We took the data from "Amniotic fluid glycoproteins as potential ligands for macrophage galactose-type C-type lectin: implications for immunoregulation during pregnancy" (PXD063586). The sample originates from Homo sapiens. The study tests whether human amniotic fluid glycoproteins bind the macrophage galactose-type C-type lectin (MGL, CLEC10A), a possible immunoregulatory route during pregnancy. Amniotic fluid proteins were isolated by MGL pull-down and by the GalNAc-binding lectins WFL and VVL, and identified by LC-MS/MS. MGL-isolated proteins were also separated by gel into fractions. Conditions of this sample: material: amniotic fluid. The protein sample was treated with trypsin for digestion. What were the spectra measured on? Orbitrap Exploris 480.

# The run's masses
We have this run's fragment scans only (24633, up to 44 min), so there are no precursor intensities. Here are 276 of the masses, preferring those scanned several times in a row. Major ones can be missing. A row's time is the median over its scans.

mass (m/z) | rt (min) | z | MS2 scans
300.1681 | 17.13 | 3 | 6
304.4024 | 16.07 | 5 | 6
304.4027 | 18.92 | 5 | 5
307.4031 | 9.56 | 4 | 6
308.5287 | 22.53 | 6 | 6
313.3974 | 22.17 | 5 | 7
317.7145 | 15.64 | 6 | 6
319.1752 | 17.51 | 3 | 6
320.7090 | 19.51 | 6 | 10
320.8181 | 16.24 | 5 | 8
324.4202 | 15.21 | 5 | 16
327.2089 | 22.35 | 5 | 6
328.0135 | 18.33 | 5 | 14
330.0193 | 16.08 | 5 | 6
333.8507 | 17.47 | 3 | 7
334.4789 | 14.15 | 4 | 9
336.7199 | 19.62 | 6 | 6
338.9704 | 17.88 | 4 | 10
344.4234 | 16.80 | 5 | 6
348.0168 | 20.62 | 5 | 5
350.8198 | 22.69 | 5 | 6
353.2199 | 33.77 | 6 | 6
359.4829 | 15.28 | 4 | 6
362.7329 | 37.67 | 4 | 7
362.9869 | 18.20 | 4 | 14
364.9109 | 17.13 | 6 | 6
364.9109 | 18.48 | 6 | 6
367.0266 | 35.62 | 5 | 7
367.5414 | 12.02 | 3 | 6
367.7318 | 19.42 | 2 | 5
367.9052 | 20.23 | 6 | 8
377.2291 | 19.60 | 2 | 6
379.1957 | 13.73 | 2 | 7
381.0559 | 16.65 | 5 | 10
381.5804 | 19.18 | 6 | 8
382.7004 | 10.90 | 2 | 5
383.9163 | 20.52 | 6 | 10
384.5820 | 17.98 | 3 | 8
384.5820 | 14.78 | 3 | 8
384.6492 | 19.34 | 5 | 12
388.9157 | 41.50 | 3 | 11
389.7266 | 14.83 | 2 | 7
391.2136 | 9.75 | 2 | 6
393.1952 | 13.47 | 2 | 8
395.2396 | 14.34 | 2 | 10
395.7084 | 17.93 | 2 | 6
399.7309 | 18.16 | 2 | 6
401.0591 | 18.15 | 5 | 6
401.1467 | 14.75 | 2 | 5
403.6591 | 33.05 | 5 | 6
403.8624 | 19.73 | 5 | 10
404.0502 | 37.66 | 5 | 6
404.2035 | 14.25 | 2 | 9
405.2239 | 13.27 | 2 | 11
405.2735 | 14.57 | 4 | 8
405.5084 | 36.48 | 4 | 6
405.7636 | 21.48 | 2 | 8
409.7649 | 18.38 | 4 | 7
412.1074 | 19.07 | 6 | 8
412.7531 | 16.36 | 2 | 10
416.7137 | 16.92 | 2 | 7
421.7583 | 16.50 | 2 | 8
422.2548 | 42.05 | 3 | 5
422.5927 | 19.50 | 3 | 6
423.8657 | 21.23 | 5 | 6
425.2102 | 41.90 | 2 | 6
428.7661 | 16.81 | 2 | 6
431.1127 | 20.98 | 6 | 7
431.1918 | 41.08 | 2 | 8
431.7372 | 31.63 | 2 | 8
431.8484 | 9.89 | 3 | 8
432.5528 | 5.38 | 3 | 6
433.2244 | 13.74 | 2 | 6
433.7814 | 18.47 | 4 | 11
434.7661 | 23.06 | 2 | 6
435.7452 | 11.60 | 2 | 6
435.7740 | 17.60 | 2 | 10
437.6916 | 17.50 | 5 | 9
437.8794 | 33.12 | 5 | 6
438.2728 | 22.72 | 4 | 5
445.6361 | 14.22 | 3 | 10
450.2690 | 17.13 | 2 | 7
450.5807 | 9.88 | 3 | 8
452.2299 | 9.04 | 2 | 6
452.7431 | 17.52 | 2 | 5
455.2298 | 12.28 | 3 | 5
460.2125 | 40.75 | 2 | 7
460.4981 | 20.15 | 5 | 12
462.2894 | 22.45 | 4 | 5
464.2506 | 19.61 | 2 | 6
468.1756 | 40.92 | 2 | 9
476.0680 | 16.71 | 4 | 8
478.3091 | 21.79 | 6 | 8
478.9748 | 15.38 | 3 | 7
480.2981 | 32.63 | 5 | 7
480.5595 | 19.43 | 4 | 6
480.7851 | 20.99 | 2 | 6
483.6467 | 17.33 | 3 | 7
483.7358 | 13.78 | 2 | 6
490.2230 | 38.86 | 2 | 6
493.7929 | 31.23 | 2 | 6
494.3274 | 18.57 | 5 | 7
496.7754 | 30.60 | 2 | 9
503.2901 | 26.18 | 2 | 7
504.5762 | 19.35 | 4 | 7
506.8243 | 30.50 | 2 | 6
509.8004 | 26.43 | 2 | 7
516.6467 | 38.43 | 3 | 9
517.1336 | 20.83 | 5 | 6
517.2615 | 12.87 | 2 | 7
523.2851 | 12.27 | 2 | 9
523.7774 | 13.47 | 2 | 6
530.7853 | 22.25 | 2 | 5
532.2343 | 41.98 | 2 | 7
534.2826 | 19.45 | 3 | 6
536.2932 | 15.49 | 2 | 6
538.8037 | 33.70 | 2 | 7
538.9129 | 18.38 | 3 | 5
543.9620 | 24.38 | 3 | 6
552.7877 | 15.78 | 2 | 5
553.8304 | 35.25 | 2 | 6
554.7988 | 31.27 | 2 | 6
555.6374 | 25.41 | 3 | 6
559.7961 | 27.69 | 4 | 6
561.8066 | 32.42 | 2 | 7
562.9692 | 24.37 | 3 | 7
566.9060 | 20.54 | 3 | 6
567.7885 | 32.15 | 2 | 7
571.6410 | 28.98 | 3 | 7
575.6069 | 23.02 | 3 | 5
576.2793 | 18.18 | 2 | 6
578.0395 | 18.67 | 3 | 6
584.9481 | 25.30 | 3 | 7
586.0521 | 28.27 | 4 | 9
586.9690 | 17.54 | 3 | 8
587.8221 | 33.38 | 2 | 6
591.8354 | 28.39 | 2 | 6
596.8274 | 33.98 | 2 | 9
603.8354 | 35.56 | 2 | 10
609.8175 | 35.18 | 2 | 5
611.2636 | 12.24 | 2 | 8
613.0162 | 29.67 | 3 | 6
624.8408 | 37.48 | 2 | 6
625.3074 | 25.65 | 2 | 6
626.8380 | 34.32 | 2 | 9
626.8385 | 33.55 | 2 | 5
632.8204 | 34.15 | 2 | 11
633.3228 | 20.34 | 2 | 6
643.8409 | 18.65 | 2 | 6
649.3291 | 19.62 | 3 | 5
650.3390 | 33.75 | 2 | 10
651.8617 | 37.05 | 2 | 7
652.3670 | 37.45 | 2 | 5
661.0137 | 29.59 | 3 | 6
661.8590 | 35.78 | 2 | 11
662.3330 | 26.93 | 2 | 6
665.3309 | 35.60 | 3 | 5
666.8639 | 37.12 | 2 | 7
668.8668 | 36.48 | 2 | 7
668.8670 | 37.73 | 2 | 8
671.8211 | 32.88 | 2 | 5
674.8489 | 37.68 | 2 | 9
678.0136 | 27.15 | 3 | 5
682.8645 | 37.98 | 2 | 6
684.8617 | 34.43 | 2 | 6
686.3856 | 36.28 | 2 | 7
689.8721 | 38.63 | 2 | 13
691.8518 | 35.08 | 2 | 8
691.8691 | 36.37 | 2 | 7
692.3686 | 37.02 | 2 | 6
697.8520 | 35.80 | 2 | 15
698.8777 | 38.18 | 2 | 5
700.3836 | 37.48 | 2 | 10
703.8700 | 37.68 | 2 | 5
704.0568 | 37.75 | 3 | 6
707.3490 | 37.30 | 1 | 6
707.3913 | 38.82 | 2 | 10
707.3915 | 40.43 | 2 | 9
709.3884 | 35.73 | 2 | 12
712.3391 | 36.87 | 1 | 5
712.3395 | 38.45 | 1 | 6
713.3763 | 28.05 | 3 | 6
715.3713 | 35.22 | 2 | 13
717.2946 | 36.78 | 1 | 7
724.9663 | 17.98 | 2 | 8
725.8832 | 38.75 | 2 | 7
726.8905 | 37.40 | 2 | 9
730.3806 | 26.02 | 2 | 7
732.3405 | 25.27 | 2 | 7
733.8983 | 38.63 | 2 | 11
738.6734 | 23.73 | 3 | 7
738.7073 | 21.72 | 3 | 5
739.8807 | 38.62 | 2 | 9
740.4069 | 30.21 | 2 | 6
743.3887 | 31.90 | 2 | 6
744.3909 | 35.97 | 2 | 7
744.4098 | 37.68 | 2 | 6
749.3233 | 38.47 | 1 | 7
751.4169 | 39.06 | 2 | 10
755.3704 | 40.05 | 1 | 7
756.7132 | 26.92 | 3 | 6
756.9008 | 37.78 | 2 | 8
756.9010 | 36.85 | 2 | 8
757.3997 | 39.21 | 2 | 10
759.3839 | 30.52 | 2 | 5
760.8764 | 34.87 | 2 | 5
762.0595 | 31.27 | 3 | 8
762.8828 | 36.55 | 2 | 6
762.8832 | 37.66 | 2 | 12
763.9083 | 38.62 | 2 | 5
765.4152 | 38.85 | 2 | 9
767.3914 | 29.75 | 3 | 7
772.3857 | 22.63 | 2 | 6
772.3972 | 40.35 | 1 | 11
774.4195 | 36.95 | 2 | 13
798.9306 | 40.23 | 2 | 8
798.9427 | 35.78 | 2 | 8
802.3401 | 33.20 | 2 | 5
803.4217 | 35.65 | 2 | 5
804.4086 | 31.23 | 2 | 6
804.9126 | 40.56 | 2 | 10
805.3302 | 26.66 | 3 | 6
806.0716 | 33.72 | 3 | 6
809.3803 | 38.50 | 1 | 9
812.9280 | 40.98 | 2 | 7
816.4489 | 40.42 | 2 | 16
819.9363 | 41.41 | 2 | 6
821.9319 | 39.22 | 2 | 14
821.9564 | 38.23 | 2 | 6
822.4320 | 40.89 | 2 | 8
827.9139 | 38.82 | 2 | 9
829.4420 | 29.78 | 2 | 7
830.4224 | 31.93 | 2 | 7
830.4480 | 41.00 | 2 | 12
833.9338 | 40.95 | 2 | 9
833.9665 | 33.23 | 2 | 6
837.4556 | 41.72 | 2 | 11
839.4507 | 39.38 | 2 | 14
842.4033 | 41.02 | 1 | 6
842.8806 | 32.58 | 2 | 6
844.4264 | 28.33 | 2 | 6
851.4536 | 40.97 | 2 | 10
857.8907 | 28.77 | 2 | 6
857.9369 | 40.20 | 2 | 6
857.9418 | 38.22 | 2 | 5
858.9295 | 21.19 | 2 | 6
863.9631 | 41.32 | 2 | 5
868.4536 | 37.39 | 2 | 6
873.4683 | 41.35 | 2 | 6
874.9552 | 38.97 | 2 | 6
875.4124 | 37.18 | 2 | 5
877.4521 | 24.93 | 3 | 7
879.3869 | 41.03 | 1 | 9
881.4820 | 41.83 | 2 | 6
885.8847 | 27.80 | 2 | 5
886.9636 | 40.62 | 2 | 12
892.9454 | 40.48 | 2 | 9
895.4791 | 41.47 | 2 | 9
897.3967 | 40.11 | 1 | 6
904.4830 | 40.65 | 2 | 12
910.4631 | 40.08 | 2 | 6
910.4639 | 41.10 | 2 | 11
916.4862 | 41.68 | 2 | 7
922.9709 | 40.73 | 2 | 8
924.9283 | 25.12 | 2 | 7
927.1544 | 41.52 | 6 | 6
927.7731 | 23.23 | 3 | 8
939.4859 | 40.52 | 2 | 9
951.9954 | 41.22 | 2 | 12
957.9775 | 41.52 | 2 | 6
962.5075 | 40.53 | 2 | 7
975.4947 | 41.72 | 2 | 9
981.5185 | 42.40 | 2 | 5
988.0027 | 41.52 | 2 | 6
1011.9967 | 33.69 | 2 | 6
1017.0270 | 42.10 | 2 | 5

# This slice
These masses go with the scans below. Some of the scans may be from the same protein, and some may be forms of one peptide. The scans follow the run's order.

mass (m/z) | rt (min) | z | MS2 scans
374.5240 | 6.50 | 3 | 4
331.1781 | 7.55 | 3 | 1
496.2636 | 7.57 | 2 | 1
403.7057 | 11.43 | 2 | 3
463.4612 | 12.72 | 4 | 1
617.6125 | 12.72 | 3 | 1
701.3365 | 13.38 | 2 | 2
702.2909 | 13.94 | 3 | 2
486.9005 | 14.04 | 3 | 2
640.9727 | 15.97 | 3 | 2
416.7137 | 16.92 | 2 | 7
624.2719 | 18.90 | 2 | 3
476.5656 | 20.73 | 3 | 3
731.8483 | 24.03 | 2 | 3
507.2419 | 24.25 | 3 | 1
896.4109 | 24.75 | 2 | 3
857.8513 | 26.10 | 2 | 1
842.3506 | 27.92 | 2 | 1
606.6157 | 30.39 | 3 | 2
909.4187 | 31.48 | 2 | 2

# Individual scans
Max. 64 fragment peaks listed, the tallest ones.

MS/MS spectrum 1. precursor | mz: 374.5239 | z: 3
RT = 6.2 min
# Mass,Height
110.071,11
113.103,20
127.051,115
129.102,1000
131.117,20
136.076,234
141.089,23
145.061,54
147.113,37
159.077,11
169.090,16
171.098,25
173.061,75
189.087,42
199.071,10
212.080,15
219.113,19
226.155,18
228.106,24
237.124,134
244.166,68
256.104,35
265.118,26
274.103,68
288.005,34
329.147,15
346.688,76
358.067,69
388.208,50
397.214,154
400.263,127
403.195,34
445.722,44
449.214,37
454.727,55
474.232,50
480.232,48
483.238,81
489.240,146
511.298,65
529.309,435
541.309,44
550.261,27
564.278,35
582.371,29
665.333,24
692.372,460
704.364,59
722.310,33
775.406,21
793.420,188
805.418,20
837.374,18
Leading candidate: (+57.02)-VGDTYERPK [medium, 75%]
Peak labels:
ion	m/z
a1	129.10
immonium Y	136.08
y1	147.11
y2-H2O	226.16
int TY-CO	237.12
y2	244.17
int TY	265.12
int GDT	274.10
b3	329.15
y5²⁺	346.69
y6-H2O²⁺	388.21
y6²⁺	397.21
y3	400.26
y7-H2O²⁺	445.72
int YER	449.21
y7²⁺	454.73
y8-H2O²⁺	474.23
y8²⁺	483.24
y4-H2O	511.30
y4	529.31
int TYER	550.26
y5	692.37
y6-H2O	775.41
y6	793.42

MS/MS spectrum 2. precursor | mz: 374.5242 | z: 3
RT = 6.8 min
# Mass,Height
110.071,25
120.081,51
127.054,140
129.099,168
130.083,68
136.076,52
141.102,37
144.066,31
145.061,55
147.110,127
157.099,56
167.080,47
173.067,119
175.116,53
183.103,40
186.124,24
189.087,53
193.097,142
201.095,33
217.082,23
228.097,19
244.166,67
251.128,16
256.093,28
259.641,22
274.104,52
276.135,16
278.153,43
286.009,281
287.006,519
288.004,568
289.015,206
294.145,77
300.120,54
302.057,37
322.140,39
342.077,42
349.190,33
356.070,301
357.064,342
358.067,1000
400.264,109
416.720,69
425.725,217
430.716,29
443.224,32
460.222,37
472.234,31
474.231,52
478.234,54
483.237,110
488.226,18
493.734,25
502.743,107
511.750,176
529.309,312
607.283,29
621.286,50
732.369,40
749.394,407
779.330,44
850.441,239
Leading candidate: VGDTYE(+57.02)RPK [very low, 35%]
Peak labels:
ion	m/z
immonium Y	136.08
y1	147.11
b2	157.10
y2	244.17
int GDT-H2O	256.09
int GDT	274.10
y3	400.26
y6-H2O²⁺	416.72
y6²⁺	425.73
y7-H2O²⁺	474.23
y7²⁺	483.24
b8²⁺	488.23
y8-H2O²⁺	502.74
y8²⁺	511.75
int TYE(+57.02)R	607.28
y5-NH3	732.37
y5	749.39
y6	850.44

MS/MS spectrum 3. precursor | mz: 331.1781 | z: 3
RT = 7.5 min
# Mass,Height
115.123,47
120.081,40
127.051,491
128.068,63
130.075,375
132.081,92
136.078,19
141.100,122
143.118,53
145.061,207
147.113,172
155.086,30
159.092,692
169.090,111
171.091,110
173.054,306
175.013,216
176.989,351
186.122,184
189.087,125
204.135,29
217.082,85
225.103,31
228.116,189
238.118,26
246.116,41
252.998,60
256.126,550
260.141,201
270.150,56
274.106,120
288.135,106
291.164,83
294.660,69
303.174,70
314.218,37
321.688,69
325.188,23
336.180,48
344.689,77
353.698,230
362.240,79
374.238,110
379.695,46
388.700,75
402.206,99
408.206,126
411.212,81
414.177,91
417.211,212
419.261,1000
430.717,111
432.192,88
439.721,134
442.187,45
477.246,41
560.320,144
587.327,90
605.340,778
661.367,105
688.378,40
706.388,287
Leading candidate: IGDTWSK(+57.02)K [medium, 70%]; IGDTWSKK(+57.02) [very low, 5%]
Same sequence; the site is what is uncertain.
Peak labels (best match):
ion	m/z
a2	143.12
int GD-CO	145.06
y1	147.11
immonium W	159.09
int GD	173.05
int DT-CO	189.09
int DT	217.08
int TW-CO	260.14
int TW	288.14
y4-NH3²⁺	294.66
y4²⁺	303.17
y2-H2O	314.22
y5-H2O²⁺	344.69
y5²⁺	353.70
y6-H2O²⁺	402.21
y6²⁺	411.21
y3	419.26
y7-H2O²⁺	430.72
y7²⁺	439.72
y4-H2O	587.33
y4	605.34
y5-H2O	688.38
y5	706.39

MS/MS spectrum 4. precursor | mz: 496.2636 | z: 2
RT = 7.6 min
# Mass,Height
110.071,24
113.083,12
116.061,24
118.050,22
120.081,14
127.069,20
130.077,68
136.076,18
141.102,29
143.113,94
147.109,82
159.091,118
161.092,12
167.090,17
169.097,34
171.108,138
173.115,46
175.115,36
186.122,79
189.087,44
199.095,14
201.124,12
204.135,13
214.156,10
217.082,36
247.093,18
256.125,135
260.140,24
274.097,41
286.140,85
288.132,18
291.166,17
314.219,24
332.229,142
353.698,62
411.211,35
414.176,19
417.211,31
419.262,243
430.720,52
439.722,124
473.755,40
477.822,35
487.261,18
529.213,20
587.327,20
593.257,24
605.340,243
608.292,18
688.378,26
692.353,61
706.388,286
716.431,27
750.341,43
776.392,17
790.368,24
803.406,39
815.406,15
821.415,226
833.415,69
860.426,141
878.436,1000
Leading candidate: IGDTWSKK(+57.02) [low, 40%]; IGDTWSK(+57.02)K [very low, 30%]
Same sequence; the site is what is uncertain.
Peak labels (best match):
ion	m/z
immonium W	159.09
y1-H2O	186.12
int DT-CO	189.09
y1	204.14
int DT	217.08
int TW-CO	260.14
b3	286.14
int TW	288.13
y2-H2O	314.22
y2	332.23
y5²⁺	353.70
y6²⁺	411.21
y3	419.26
y7-H2O²⁺	430.72
y7²⁺	439.72
precursor-H2O²⁺	487.26
y4-H2O	587.33
y4	605.34
y5-H2O	688.38
y5	706.39
y6-H2O	803.41
y6	821.42
y7-H2O	860.43
y7	878.44

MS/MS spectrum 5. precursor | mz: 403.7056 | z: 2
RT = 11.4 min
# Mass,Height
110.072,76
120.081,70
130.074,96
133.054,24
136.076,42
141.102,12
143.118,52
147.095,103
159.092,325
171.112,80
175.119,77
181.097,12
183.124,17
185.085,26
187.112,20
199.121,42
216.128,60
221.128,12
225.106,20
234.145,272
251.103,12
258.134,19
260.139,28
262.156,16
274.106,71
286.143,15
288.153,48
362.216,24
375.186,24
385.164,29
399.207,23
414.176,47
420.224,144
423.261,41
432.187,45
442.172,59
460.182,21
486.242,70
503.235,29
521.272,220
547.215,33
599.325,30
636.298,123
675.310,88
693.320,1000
Leading candidate: IGDTWSK [high, 99%]
Peak labels:
ion	m/z
a2	143.12
immonium W	159.09
b2	171.11
y2	234.15
b3	286.14
y3	420.22
int GDTW	460.18
y4	521.27
y5	636.30
y6-H2O	675.31
y6	693.32

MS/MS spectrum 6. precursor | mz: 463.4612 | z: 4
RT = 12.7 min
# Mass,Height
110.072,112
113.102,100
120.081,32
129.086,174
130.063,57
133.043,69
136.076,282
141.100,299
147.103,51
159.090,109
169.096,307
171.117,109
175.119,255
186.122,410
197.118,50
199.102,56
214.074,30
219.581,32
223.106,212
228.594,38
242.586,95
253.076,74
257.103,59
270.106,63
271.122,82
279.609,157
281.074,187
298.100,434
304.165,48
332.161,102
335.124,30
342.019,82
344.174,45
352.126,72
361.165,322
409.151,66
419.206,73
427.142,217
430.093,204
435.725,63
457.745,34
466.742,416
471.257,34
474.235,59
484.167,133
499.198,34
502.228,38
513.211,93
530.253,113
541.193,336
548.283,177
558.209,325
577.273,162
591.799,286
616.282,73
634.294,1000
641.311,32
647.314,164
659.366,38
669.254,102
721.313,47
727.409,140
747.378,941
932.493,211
Leading candidate: C(+57.02)HEGGQSYK(+57.02)IGDTWR [fairly high, 90%]
Peak labels:
ion	m/z
immonium H	110.07
a1	133.04
immonium Y	136.08
immonium W	159.09
y1	175.12
b3²⁺	214.07
b4²⁺	242.59
a2	270.11
b2	298.10
b6²⁺	335.12
y2-NH3	344.17
b3	427.14
y7-H2O²⁺	457.75
int K(+57.02)IGD	471.26
b4	484.17
y8²⁺	548.28
y4	577.27
y9²⁺	591.80
y5-H2O	616.28
y5	634.29
y10-NH3²⁺	647.31
y6	747.38
y7	932.49

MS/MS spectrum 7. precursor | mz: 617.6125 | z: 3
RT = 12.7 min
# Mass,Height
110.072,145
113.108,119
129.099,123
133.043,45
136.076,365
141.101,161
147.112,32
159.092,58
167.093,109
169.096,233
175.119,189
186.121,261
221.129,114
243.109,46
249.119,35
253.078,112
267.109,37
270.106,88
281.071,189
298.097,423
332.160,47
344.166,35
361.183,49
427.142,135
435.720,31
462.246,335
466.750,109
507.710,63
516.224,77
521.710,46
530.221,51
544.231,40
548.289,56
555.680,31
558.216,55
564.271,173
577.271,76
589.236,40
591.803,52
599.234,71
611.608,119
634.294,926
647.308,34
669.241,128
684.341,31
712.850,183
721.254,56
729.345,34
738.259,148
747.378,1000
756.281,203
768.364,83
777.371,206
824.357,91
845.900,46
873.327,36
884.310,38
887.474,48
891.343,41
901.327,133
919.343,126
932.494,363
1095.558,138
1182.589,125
Same neutral mass as scan 6, at another charge and at about the same time. Recurring here: that scan's b2, b3, y1, y4, y5, y6, y7 and y9²⁺.
Leading candidate: C(+57.02)HEGGQSYK(+57.02)IGDTWR [fairly high, 90%]
Peak labels:
ion	m/z
immonium H	110.07
a1	133.04
immonium Y	136.08
immonium W	159.09
y1	175.12
int GGQ	243.11
int HE	267.11
b2	298.10
b3	427.14
y3	462.25
y7²⁺	466.75
y14³⁺	564.27
y4	577.27
y9²⁺	591.80
precursor-H2O³⁺	611.61
y5	634.29
y10-NH3²⁺	647.31
b6	669.24
y11²⁺	684.34
y12²⁺	712.85
b7-H2O	738.26
y6	747.38
y13-H2O²⁺	768.36
y13²⁺	777.37
y14²⁺	845.90
a8	891.34
b8-H2O	901.33
b8	919.34
y7	932.49
y8	1095.56
y9	1182.59

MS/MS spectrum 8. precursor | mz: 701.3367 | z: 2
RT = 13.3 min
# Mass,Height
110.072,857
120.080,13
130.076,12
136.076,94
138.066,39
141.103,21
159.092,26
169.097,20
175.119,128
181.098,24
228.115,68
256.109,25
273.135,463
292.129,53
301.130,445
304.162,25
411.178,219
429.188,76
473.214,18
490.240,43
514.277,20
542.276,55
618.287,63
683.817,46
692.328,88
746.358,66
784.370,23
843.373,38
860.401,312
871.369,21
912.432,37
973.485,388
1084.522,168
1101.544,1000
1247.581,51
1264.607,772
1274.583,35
Leading candidate: HYQINQQWER [high, 99%]
Peak labels:
ion	m/z
immonium H	110.07
immonium Y	136.08
immonium W	159.09
y1	175.12
a2	273.14
int YQ	292.13
b2	301.13
y2	304.16
b3-H2O	411.18
b3	429.19
y3-NH3	473.21
y3	490.24
a4	514.28
b4	542.28
precursor-H2O²⁺	692.33
y5	746.36
b6	784.37
y6-NH3	843.37
y6	860.40
b7	912.43
y7	973.49
y8-NH3	1084.52
y8	1101.54
y9-NH3	1247.58
y9	1264.61

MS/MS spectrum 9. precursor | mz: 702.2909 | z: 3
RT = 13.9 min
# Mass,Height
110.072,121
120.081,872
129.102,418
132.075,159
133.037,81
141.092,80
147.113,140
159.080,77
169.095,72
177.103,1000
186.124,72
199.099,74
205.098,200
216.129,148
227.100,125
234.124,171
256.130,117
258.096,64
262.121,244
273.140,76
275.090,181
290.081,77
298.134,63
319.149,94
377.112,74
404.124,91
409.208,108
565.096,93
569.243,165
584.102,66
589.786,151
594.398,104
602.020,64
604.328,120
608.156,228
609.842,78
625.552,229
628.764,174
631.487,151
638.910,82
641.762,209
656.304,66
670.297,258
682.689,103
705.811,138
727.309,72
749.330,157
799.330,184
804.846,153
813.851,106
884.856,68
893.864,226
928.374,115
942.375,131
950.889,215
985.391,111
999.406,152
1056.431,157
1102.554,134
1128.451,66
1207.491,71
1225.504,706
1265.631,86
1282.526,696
Leading candidate: GFNC(+57.02)ESK(+57.02)PEAEETC(+57.02)FDK [medium, 70%]
Peak labels:
ion	m/z
immonium F	120.08
y1-H2O	129.10
y1	147.11
a2	177.10
b2	205.10
int FN-CO	234.12
int FN	262.12
int C(+57.02)E	290.08
int C(+57.02)ES	377.11
int NC(+57.02)E	404.12
y3	409.21
y4	569.24
y11²⁺	705.81
y12²⁺	749.33
y6	799.33
y13-H2O²⁺	804.85
y13²⁺	813.85
y14-H2O²⁺	884.86
y14²⁺	893.86
y7	928.37
y15-NH3²⁺	942.38
y15²⁺	950.89
y8	999.41
y9	1128.45
y10-H2O	1207.49
y10	1225.50

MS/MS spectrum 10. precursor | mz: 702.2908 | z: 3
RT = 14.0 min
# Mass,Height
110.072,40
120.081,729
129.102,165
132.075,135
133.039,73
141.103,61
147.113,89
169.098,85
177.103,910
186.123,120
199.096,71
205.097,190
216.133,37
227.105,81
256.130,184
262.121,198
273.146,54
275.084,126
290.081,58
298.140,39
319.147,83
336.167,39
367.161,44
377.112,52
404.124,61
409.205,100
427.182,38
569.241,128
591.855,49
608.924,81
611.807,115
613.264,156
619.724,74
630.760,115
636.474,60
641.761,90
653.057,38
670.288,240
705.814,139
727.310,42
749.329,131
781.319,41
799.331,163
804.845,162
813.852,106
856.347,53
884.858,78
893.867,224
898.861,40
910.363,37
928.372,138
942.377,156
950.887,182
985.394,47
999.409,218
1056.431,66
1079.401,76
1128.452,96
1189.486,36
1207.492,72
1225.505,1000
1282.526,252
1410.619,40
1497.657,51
Leading candidate: GFNC(+57.02)ESK(+57.02)PEAEETC(+57.02)FDK [medium, 75%]
Peak labels:
ion	m/z
immonium F	120.08
y1-H2O	129.10
y1	147.11
a2	177.10
b2	205.10
int PE	227.11
int FN	262.12
int C(+57.02)E	290.08
int PEA	298.14
int C(+57.02)ES	377.11
int NC(+57.02)E	404.12
y3	409.21
int PEAE	427.18
y4	569.24
y5	670.29
y11²⁺	705.81
y12²⁺	749.33
y6-H2O	781.32
y6	799.33
y13-H2O²⁺	804.85
y13²⁺	813.85
y14-H2O²⁺	884.86
y14²⁺	893.87
y7-H2O	910.36
y7	928.37
y15-NH3²⁺	942.38
y15²⁺	950.89
y8	999.41
y9	1128.45
y10-H2O	1207.49
y10	1225.51
y11	1410.62
y12	1497.66

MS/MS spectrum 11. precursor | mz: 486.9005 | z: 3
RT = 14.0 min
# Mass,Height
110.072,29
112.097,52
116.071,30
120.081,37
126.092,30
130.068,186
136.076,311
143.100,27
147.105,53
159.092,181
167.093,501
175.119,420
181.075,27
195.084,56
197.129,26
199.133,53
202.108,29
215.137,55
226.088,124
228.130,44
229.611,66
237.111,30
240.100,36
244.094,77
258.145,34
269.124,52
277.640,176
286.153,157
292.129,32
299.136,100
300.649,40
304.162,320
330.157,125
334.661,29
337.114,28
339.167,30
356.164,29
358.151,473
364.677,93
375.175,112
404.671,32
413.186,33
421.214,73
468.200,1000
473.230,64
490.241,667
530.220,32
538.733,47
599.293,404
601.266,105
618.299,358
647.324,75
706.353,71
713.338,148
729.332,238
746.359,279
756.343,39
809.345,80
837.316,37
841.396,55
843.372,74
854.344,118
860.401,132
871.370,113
Leading candidate: H(+57.02)YQINQQWER [low, 40%]; (+57.02)-HYQINQQWER [very low, 35%]
Same sequence; the site is what is uncertain.
Peak labels (best match):
ion	m/z
immonium H	110.07
immonium Y	136.08
immonium W	159.09
a1	167.09
y1	175.12
y3-NH3²⁺	237.11
y2-H2O	286.15
int YQ	292.13
y4-H2O²⁺	300.65
y2	304.16
a2	330.16
b2	358.15
y5-H2O²⁺	364.68
b3-H2O	468.20
y3	490.24
b4	599.29
y4	618.30
b5	713.34
y5-NH3	729.33
y5	746.36
b6	841.40
y6-NH3	843.37
y6	860.40

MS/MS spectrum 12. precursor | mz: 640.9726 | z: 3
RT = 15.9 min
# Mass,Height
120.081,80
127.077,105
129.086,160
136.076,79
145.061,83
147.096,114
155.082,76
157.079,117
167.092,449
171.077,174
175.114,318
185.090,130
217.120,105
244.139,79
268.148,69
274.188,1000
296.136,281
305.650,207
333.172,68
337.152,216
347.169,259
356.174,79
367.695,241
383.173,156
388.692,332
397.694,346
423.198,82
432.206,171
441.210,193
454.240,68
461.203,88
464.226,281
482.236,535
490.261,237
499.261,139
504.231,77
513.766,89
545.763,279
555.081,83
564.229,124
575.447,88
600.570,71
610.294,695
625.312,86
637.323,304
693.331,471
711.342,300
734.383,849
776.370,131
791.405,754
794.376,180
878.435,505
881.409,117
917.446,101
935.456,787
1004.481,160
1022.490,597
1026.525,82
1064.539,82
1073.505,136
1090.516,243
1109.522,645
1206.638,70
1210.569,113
Leading candidate: (+57.02)-HTSVQTTSSGSGPFTDVR [low, 45%]; H(+57.02)TSVQTTSSGSGPFTDVR [very low, 30%]
Same sequence; the site is what is uncertain.
Peak labels (best match):
ion	m/z
immonium F	120.08
y2-NH3²⁺	129.09
int SG	145.06
int GP	155.08
a1	167.09
y2	274.19
b2	296.14
b5²⁺	305.65
b6-H2O²⁺	347.17
b6²⁺	356.17
y6²⁺	367.70
b7-H2O²⁺	397.69
b8-H2O²⁺	441.21
a4	454.24
int PFTD	461.20
b4-H2O	464.23
b4	482.24
y4	490.26
b5	610.29
b6-H2O	693.33
b6	711.34
y6	734.38
y7	791.41
b7-H2O	794.38
y8	878.44
b8-H2O	881.41
y9-H2O	917.45
y9	935.46
y10-H2O	1004.48
y10	1022.49
y11	1109.52
y12	1210.57

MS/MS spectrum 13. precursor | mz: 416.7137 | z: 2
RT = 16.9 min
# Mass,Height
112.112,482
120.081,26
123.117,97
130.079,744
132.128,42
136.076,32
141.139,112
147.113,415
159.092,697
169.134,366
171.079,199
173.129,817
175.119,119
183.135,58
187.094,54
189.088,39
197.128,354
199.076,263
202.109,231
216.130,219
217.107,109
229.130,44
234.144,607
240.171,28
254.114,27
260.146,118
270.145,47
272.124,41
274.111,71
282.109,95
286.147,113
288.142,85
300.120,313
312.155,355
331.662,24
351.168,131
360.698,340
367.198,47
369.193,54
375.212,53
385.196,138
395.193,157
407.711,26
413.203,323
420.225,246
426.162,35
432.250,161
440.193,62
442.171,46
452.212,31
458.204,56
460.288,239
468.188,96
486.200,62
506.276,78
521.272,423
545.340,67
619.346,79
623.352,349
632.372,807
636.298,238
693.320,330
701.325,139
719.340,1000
Against scan 5, this peptide measures about 26.02 Da heavier. The peaks in common include scan 5's y2, y3, y4, y5 and y6. Moved by the same mass: scan 5's b2 to 197.13, b3 to 312.16.
Leading candidate: (+26.02)-IGDTWSK [fairly high, 85%]
Peak labels:
ion	m/z
a1	112.11
y1	147.11
immonium W	159.09
a2	169.13
b2	197.13
y2	234.14
b3	312.16
b4-H2O	395.19
precursor-H2O²⁺	407.71
b4	413.20
y3	420.23
y4	521.27
y5	636.30
y6	693.32

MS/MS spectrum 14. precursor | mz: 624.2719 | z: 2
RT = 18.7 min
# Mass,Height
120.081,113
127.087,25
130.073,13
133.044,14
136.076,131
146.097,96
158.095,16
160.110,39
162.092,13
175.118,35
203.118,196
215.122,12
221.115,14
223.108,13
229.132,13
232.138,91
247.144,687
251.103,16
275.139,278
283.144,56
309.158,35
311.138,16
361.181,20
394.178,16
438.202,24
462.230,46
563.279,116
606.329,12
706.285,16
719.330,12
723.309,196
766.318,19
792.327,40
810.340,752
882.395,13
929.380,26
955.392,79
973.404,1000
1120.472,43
Leading candidate: (+26.02)-TFYSC(+57.02)TTEGR [medium, 80%]
Peak labels:
ion	m/z
immonium F	120.08
immonium C(cam)	133.04
immonium Y	136.08
y1-NH3	158.10
y1	175.12
int YS-CO	223.11
y2	232.14
a2	247.14
int YS	251.10
b2	275.14
int FY-CO	283.14
int FY	311.14
y3	361.18
b3	438.20
y4	462.23
y5	563.28
y6-NH3	706.29
y6	723.31
y7-H2O	792.33
y7	810.34
y8-H2O	955.39
y8	973.40
y9	1120.47

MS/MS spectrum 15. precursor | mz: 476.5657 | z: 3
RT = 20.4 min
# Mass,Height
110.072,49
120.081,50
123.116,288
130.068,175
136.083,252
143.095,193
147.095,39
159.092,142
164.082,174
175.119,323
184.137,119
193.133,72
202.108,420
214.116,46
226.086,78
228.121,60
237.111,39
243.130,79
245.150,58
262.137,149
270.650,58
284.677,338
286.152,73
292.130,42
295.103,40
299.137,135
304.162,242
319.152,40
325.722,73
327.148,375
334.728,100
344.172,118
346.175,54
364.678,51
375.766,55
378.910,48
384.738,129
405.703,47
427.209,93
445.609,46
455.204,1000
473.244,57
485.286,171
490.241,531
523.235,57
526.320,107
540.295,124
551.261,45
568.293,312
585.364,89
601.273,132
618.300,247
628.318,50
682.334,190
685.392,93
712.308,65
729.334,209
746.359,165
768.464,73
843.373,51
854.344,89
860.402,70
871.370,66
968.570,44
Compared with scan 8, this peptide measures about 26.02 Da heavier. Shared peaks include scan 8's y1, y2, y3, y5 and y6. Shifted by that mass: scan 8's b2 to 327.15, b3 to 455.20, b4 to 568.29.
Leading candidate: (+26.02)-HYQINQQWER [fairly high, 85%]
Peak labels:
ion	m/z
immonium H	110.07
immonium W	159.09
b1	164.08
y1	175.12
y3-NH3²⁺	237.11
y2-H2O	286.15
int YQ	292.13
y2	304.16
b2	327.15
y5-H2O²⁺	364.68
b6²⁺	405.70
a3	427.21
b3	455.20
y3	490.24
a4	540.30
b4-NH3	551.26
b4	568.29
y4-NH3	601.27
y4	618.30
b5	682.33
y5-NH3	729.33
y5	746.36
y6-NH3	843.37
y6	860.40

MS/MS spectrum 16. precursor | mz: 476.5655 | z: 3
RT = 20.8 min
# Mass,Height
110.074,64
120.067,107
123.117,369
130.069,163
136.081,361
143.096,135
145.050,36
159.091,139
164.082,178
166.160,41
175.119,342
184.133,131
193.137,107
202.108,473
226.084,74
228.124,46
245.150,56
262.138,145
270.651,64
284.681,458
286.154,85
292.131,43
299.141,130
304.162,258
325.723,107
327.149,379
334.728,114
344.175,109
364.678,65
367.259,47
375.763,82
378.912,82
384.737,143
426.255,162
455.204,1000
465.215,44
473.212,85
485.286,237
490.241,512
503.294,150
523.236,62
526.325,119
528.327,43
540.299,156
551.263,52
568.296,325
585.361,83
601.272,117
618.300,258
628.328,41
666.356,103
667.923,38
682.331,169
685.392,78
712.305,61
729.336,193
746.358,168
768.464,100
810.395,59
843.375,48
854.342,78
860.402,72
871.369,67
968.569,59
The same precursor as scan 15 and at about the same time. Recurring here: scan 15's b3, b5, y1, y2, y3, y4, y5 and y6.
Leading candidate: (+26.02)-HYQINQQWER [fairly high, 85%]
Peak labels:
ion	m/z
immonium W	159.09
b1	164.08
y1	175.12
y2-H2O	286.15
int YQ	292.13
y2	304.16
b2	327.15
y5-H2O²⁺	364.68
b3	455.20
y3-NH3	473.21
y3	490.24
b4-NH3	551.26
y4-NH3	601.27
y4	618.30
b5	682.33
y5-NH3	729.34
y5	746.36
b6	810.40
y6-NH3	843.38
y6	860.40

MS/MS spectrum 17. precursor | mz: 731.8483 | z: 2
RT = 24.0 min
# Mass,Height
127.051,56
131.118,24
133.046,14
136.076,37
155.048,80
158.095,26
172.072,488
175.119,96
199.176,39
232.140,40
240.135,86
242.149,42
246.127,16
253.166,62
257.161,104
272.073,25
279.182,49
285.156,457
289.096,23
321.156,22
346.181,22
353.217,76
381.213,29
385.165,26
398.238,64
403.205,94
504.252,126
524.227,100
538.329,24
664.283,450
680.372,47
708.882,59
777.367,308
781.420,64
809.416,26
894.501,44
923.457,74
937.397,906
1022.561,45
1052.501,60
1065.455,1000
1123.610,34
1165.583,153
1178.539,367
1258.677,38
Leading candidate: GNLLQC(+57.02)IC(+57.02)TGNGR [high, 99%]
Peak labels:
ion	m/z
y1-NH3	158.10
b2	172.07
y1	175.12
y2	232.14
int LQ	242.15
a3	257.16
b3	285.16
int QC(+57.02)	289.10
y3	346.18
b4-NH3	381.21
b4	398.24
y4	403.21
y5	504.25
y9-H2O²⁺	524.23
y6	664.28
y7	777.37
y8	937.40
y9	1065.46
y10	1178.54

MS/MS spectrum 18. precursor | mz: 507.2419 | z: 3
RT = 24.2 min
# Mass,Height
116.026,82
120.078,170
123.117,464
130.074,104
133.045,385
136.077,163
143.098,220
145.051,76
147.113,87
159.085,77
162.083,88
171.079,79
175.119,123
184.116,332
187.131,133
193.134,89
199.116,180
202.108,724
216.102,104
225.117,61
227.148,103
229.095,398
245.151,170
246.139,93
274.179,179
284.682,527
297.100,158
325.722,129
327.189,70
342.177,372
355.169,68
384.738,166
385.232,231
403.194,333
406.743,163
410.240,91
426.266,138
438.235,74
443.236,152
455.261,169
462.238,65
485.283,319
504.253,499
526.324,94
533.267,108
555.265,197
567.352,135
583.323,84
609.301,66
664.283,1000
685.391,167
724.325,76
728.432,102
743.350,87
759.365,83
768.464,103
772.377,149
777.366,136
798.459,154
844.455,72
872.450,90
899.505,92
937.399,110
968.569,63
Compared with scan 17, the neutral mass is about 57.02 Da heavier. The peaks in common include scan 17's y1, y5, y6, y7 and y8. Moved by the same mass: that scan's b2 to 229.10, b3 to 342.18, b4 to 455.26.
Leading candidate: (+57.02)-GNLLQC(+57.02)IC(+57.02)TGNGR [medium, 70%]
Peak labels:
ion	m/z
immonium C(cam)	133.05
y1	175.12
y4²⁺	202.11
b2	229.10
b3	342.18
b4-NH3	438.24
b4	455.26
y5	504.25
b5	583.32
y6	664.28
b6	743.35
y7	777.37
y8	937.40

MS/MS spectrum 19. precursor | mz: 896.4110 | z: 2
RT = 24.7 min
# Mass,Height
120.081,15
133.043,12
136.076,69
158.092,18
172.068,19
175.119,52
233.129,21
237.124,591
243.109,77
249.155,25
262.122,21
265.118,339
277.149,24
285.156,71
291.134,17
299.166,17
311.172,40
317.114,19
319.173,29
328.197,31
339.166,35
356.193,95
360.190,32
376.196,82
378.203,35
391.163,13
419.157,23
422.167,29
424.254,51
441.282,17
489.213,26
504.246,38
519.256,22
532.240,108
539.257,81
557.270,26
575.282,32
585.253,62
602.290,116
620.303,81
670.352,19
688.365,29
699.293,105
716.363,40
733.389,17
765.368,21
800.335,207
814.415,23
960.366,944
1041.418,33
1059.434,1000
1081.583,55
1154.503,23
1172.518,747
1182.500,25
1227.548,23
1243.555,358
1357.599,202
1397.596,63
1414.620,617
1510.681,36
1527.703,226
Leading candidate: TYLGNALVC(+57.02)TC(+57.02)YGGSR [high, 99%]
Peak labels:
ion	m/z
immonium C(cam)	133.04
immonium Y	136.08
y1-NH3	158.09
y1	175.12
a2	237.12
int GNA	243.11
b2	265.12
int LGN	285.16
y3	319.17
int LGNA	356.19
b3-H2O	360.19
y4	376.20
b3	378.20
b5-NH3	532.24
y5	539.26
b6-H2O	602.29
b6	620.30
y6	699.29
b7-NH3	716.36
b7	733.39
y7	800.34
y8	960.37
y9-H2O	1041.42
y9	1059.43
y10-H2O	1154.50
y10	1172.52
y11	1243.56
y12	1357.60
y13-NH3	1397.60
y13	1414.62
y14-NH3	1510.68
y14	1527.70

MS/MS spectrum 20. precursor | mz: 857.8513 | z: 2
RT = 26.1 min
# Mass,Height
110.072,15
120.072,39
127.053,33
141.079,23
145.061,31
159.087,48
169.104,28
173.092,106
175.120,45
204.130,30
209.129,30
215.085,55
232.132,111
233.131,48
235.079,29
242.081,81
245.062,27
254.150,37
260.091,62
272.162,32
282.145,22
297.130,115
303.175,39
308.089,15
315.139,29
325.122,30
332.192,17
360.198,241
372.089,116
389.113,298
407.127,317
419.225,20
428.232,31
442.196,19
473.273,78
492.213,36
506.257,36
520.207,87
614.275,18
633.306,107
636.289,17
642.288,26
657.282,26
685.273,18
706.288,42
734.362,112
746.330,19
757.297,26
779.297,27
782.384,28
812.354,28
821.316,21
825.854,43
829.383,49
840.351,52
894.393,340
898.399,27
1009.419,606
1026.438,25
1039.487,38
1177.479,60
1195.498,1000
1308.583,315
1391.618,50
Leading candidate: (+57.02)-DSM(+15.99)IWDC(+57.02)TC(+57.02)IGAGR [low, 60%]; D(+57.02)SM(+15.99)IWDC(+57.02)TC(+57.02)IGAGR [very low, 10%]
Same sequence; the site is what is uncertain.
Peak labels (best match):
ion	m/z
a1	145.06
y1	175.12
b2-H2O	242.08
b2	260.09
y3	303.18
y4	360.20
b3-H2O	389.11
b3	407.13
a4	492.21
b4	520.21
b5-CH4SO	642.29
b5	706.29
y7	734.36
b6	821.32
precursor-CH4SO²⁺	825.85
y8	894.39
y9	1009.42
y10-H2O	1177.48
y10	1195.50
y11	1308.58
y12-CH4SO	1391.62

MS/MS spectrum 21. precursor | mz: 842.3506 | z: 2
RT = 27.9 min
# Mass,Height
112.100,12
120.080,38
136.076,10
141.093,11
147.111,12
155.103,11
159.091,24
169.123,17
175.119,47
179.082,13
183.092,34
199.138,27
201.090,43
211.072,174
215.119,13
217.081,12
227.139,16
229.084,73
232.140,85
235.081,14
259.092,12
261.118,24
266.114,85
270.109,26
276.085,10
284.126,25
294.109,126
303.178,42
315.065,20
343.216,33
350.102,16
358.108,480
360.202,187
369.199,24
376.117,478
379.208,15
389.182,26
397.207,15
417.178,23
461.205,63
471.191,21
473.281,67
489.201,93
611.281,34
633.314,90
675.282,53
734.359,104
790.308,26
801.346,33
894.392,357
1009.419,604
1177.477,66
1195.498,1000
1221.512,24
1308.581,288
Leading candidate: (+26.02)-DSM(+15.99)IWDC(+57.02)TC(+57.02)IGAGR [fairly high, 85%]
Peak labels:
ion	m/z
immonium W	159.09
y1	175.12
b2-H2O	211.07
b2	229.08
y2	232.14
y3	303.18
b3-H2O	358.11
y4	360.20
b3	376.12
a4	461.21
b4-H2O	471.19
y5	473.28
b4	489.20
b5-CH4SO	611.28
y6	633.31
b5	675.28
y7	734.36
b6	790.31
y8	894.39
y9	1009.42
y10	1195.50
y11	1308.58

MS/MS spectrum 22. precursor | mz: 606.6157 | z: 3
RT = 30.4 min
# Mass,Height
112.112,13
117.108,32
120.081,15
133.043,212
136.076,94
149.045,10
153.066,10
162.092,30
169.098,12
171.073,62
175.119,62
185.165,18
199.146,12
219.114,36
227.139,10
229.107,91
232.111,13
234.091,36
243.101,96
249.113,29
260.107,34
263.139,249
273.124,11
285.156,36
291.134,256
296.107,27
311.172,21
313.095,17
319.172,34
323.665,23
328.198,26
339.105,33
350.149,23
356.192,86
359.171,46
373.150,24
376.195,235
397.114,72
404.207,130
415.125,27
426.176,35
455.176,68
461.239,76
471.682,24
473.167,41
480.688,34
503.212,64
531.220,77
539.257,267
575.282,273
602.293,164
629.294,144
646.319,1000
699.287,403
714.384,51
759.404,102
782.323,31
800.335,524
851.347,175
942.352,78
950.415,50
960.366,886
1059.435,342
Compared with scan 19, this peptide measures about 26.02 Da heavier. Recurring here: that scan's y1, y3, y4, y5, y6, y7, y8 and y9. Moved by the same mass: that scan's b2 to 291.13, b6 to 646.32, b7 to 759.40.
Leading candidate: (+26.02)-TYLGNALVC(+57.02)TC(+57.02)YGGSR [fairly high, 85%]
Peak labels:
ion	m/z
immonium C(cam)	133.04
immonium Y	136.08
y1	175.12
int VC(+57.02)-CO	232.11
int VC(+57.02)	260.11
a2	263.14
b2-H2O	273.12
int LGN	285.16
b2	291.13
y3	319.17
y6²⁺	350.15
int LGNA	356.19
y4-NH3	359.17
y4	376.20
b4	461.24
y8-H2O²⁺	471.68
y8²⁺	480.69
y5	539.26
b5	575.28
b6-NH3	629.29
b6	646.32
y6	699.29
b7	759.40
y7-H2O	782.32
y7	800.34
y8-H2O	942.35
y8	960.37
y9	1059.44

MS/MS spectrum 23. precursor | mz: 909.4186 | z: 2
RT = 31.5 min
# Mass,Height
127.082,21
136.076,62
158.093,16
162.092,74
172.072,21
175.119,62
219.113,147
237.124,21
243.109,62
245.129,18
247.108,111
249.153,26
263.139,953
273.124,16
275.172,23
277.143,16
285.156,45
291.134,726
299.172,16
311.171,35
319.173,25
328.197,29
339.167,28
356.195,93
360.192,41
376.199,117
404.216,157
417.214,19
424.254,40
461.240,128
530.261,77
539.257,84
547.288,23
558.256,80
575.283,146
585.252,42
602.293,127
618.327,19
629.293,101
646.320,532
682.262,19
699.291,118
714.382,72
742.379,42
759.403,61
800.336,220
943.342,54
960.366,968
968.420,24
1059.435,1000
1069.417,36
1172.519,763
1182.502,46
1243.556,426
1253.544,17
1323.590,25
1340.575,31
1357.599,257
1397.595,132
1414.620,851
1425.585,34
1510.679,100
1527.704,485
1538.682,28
Same neutral mass as scan 22, in a different charge state. Shared peaks include scan 22's b7, y1, y3, y5, y6, y7, y8 and y9.
Leading candidate: (+26.02)-TYLGNALVC(+57.02)TC(+57.02)YGGSR [medium, 75%]
Peak labels:
ion	m/z
immonium Y	136.08
y1-NH3	158.09
int GN	172.07
y1	175.12
int GNA	243.11
a2	263.14
b2-H2O	273.12
int LGN	285.16
b2	291.13
int NAL	299.17
y3	319.17
int LGNA	356.20
b3	404.22
b4	461.24
y5	539.26
a5	547.29
b5-NH3	558.26
b5	575.28
a6	618.33
b6-NH3	629.29
b6	646.32
y6-NH3	682.26
y6	699.29
b7-NH3	742.38
b7	759.40
y7	800.34
y8-NH3	943.34
y8	960.37
y9	1059.44
y10	1172.52
y11	1243.56
y12-NH3	1340.58
y12	1357.60
y13-NH3	1397.60
y13	1414.62
y14-NH3	1510.68
y14	1527.70
b14-H2O	1538.68

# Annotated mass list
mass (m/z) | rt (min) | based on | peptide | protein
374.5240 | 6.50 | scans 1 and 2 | (+57.02)-VGDTYERPK (uncertain) | FN1, if the peptide is right
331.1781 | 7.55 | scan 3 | IGDTWSK(+57.02)K (uncertain) | FN1, if the peptide is right
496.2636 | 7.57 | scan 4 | IGDTWSKK(+57.02) (only a guess) | FN1, if the peptide is right
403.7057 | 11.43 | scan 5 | IGDTWSK | FN1
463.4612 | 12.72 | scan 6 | C(+57.02)HEGGQSYK(+57.02)IGDTWR | FN1
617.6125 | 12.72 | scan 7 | C(+57.02)HEGGQSYK(+57.02)IGDTWR | FN1
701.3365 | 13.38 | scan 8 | HYQINQQWER | FN1
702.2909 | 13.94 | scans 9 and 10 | GFNC(+57.02)ESK(+57.02)PEAEETC(+57.02)FDK (uncertain) | FN1, if the peptide is right
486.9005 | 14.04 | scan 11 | H(+57.02)YQINQQWER (only a guess) | FN1, if the peptide is right
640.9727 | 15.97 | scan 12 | (+57.02)-HTSVQTTSSGSGPFTDVR (only a guess) | FN1, if the peptide is right
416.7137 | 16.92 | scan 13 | (+26.02)-IGDTWSK | FN1
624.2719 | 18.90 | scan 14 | (+26.02)-TFYSC(+57.02)TTEGR (uncertain) | FN1, if the peptide is right
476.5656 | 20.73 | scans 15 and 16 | (+26.02)-HYQINQQWER | FN1
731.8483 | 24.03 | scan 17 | GNLLQC(+57.02)IC(+57.02)TGNGR | FN1
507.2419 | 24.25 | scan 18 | (+57.02)-GNLLQC(+57.02)IC(+57.02)TGNGR (uncertain) | FN1, if the peptide is right
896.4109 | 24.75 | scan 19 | TYLGNALVC(+57.02)TC(+57.02)YGGSR | FN1
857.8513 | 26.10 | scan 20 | (+57.02)-DSM(+15.99)IWDC(+57.02)TC(+57.02)IGAGR (uncertain) | FN1, if the peptide is right
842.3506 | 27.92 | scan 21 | (+26.02)-DSM(+15.99)IWDC(+57.02)TC(+57.02)IGAGR | FN1
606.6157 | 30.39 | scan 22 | (+26.02)-TYLGNALVC(+57.02)TC(+57.02)YGGSR | FN1
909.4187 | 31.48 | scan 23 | (+26.02)-TYLGNALVC(+57.02)TC(+57.02)YGGSR (uncertain) | FN1, if the peptide is right

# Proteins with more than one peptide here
- Scans 5, 6, 7, 8, 13, 15, 16, 17, 19, 21 and 22: 6 peptides of Fibronectin (FN1, P02751). These scans cover residues 58-83, 117-130, 141-155, 242-248 and 253-265 of its 2477 residues. Scans 1, 2, 3, 4, 9, 10, 11, 12, 14, 18, 20 and 23 may belong here too.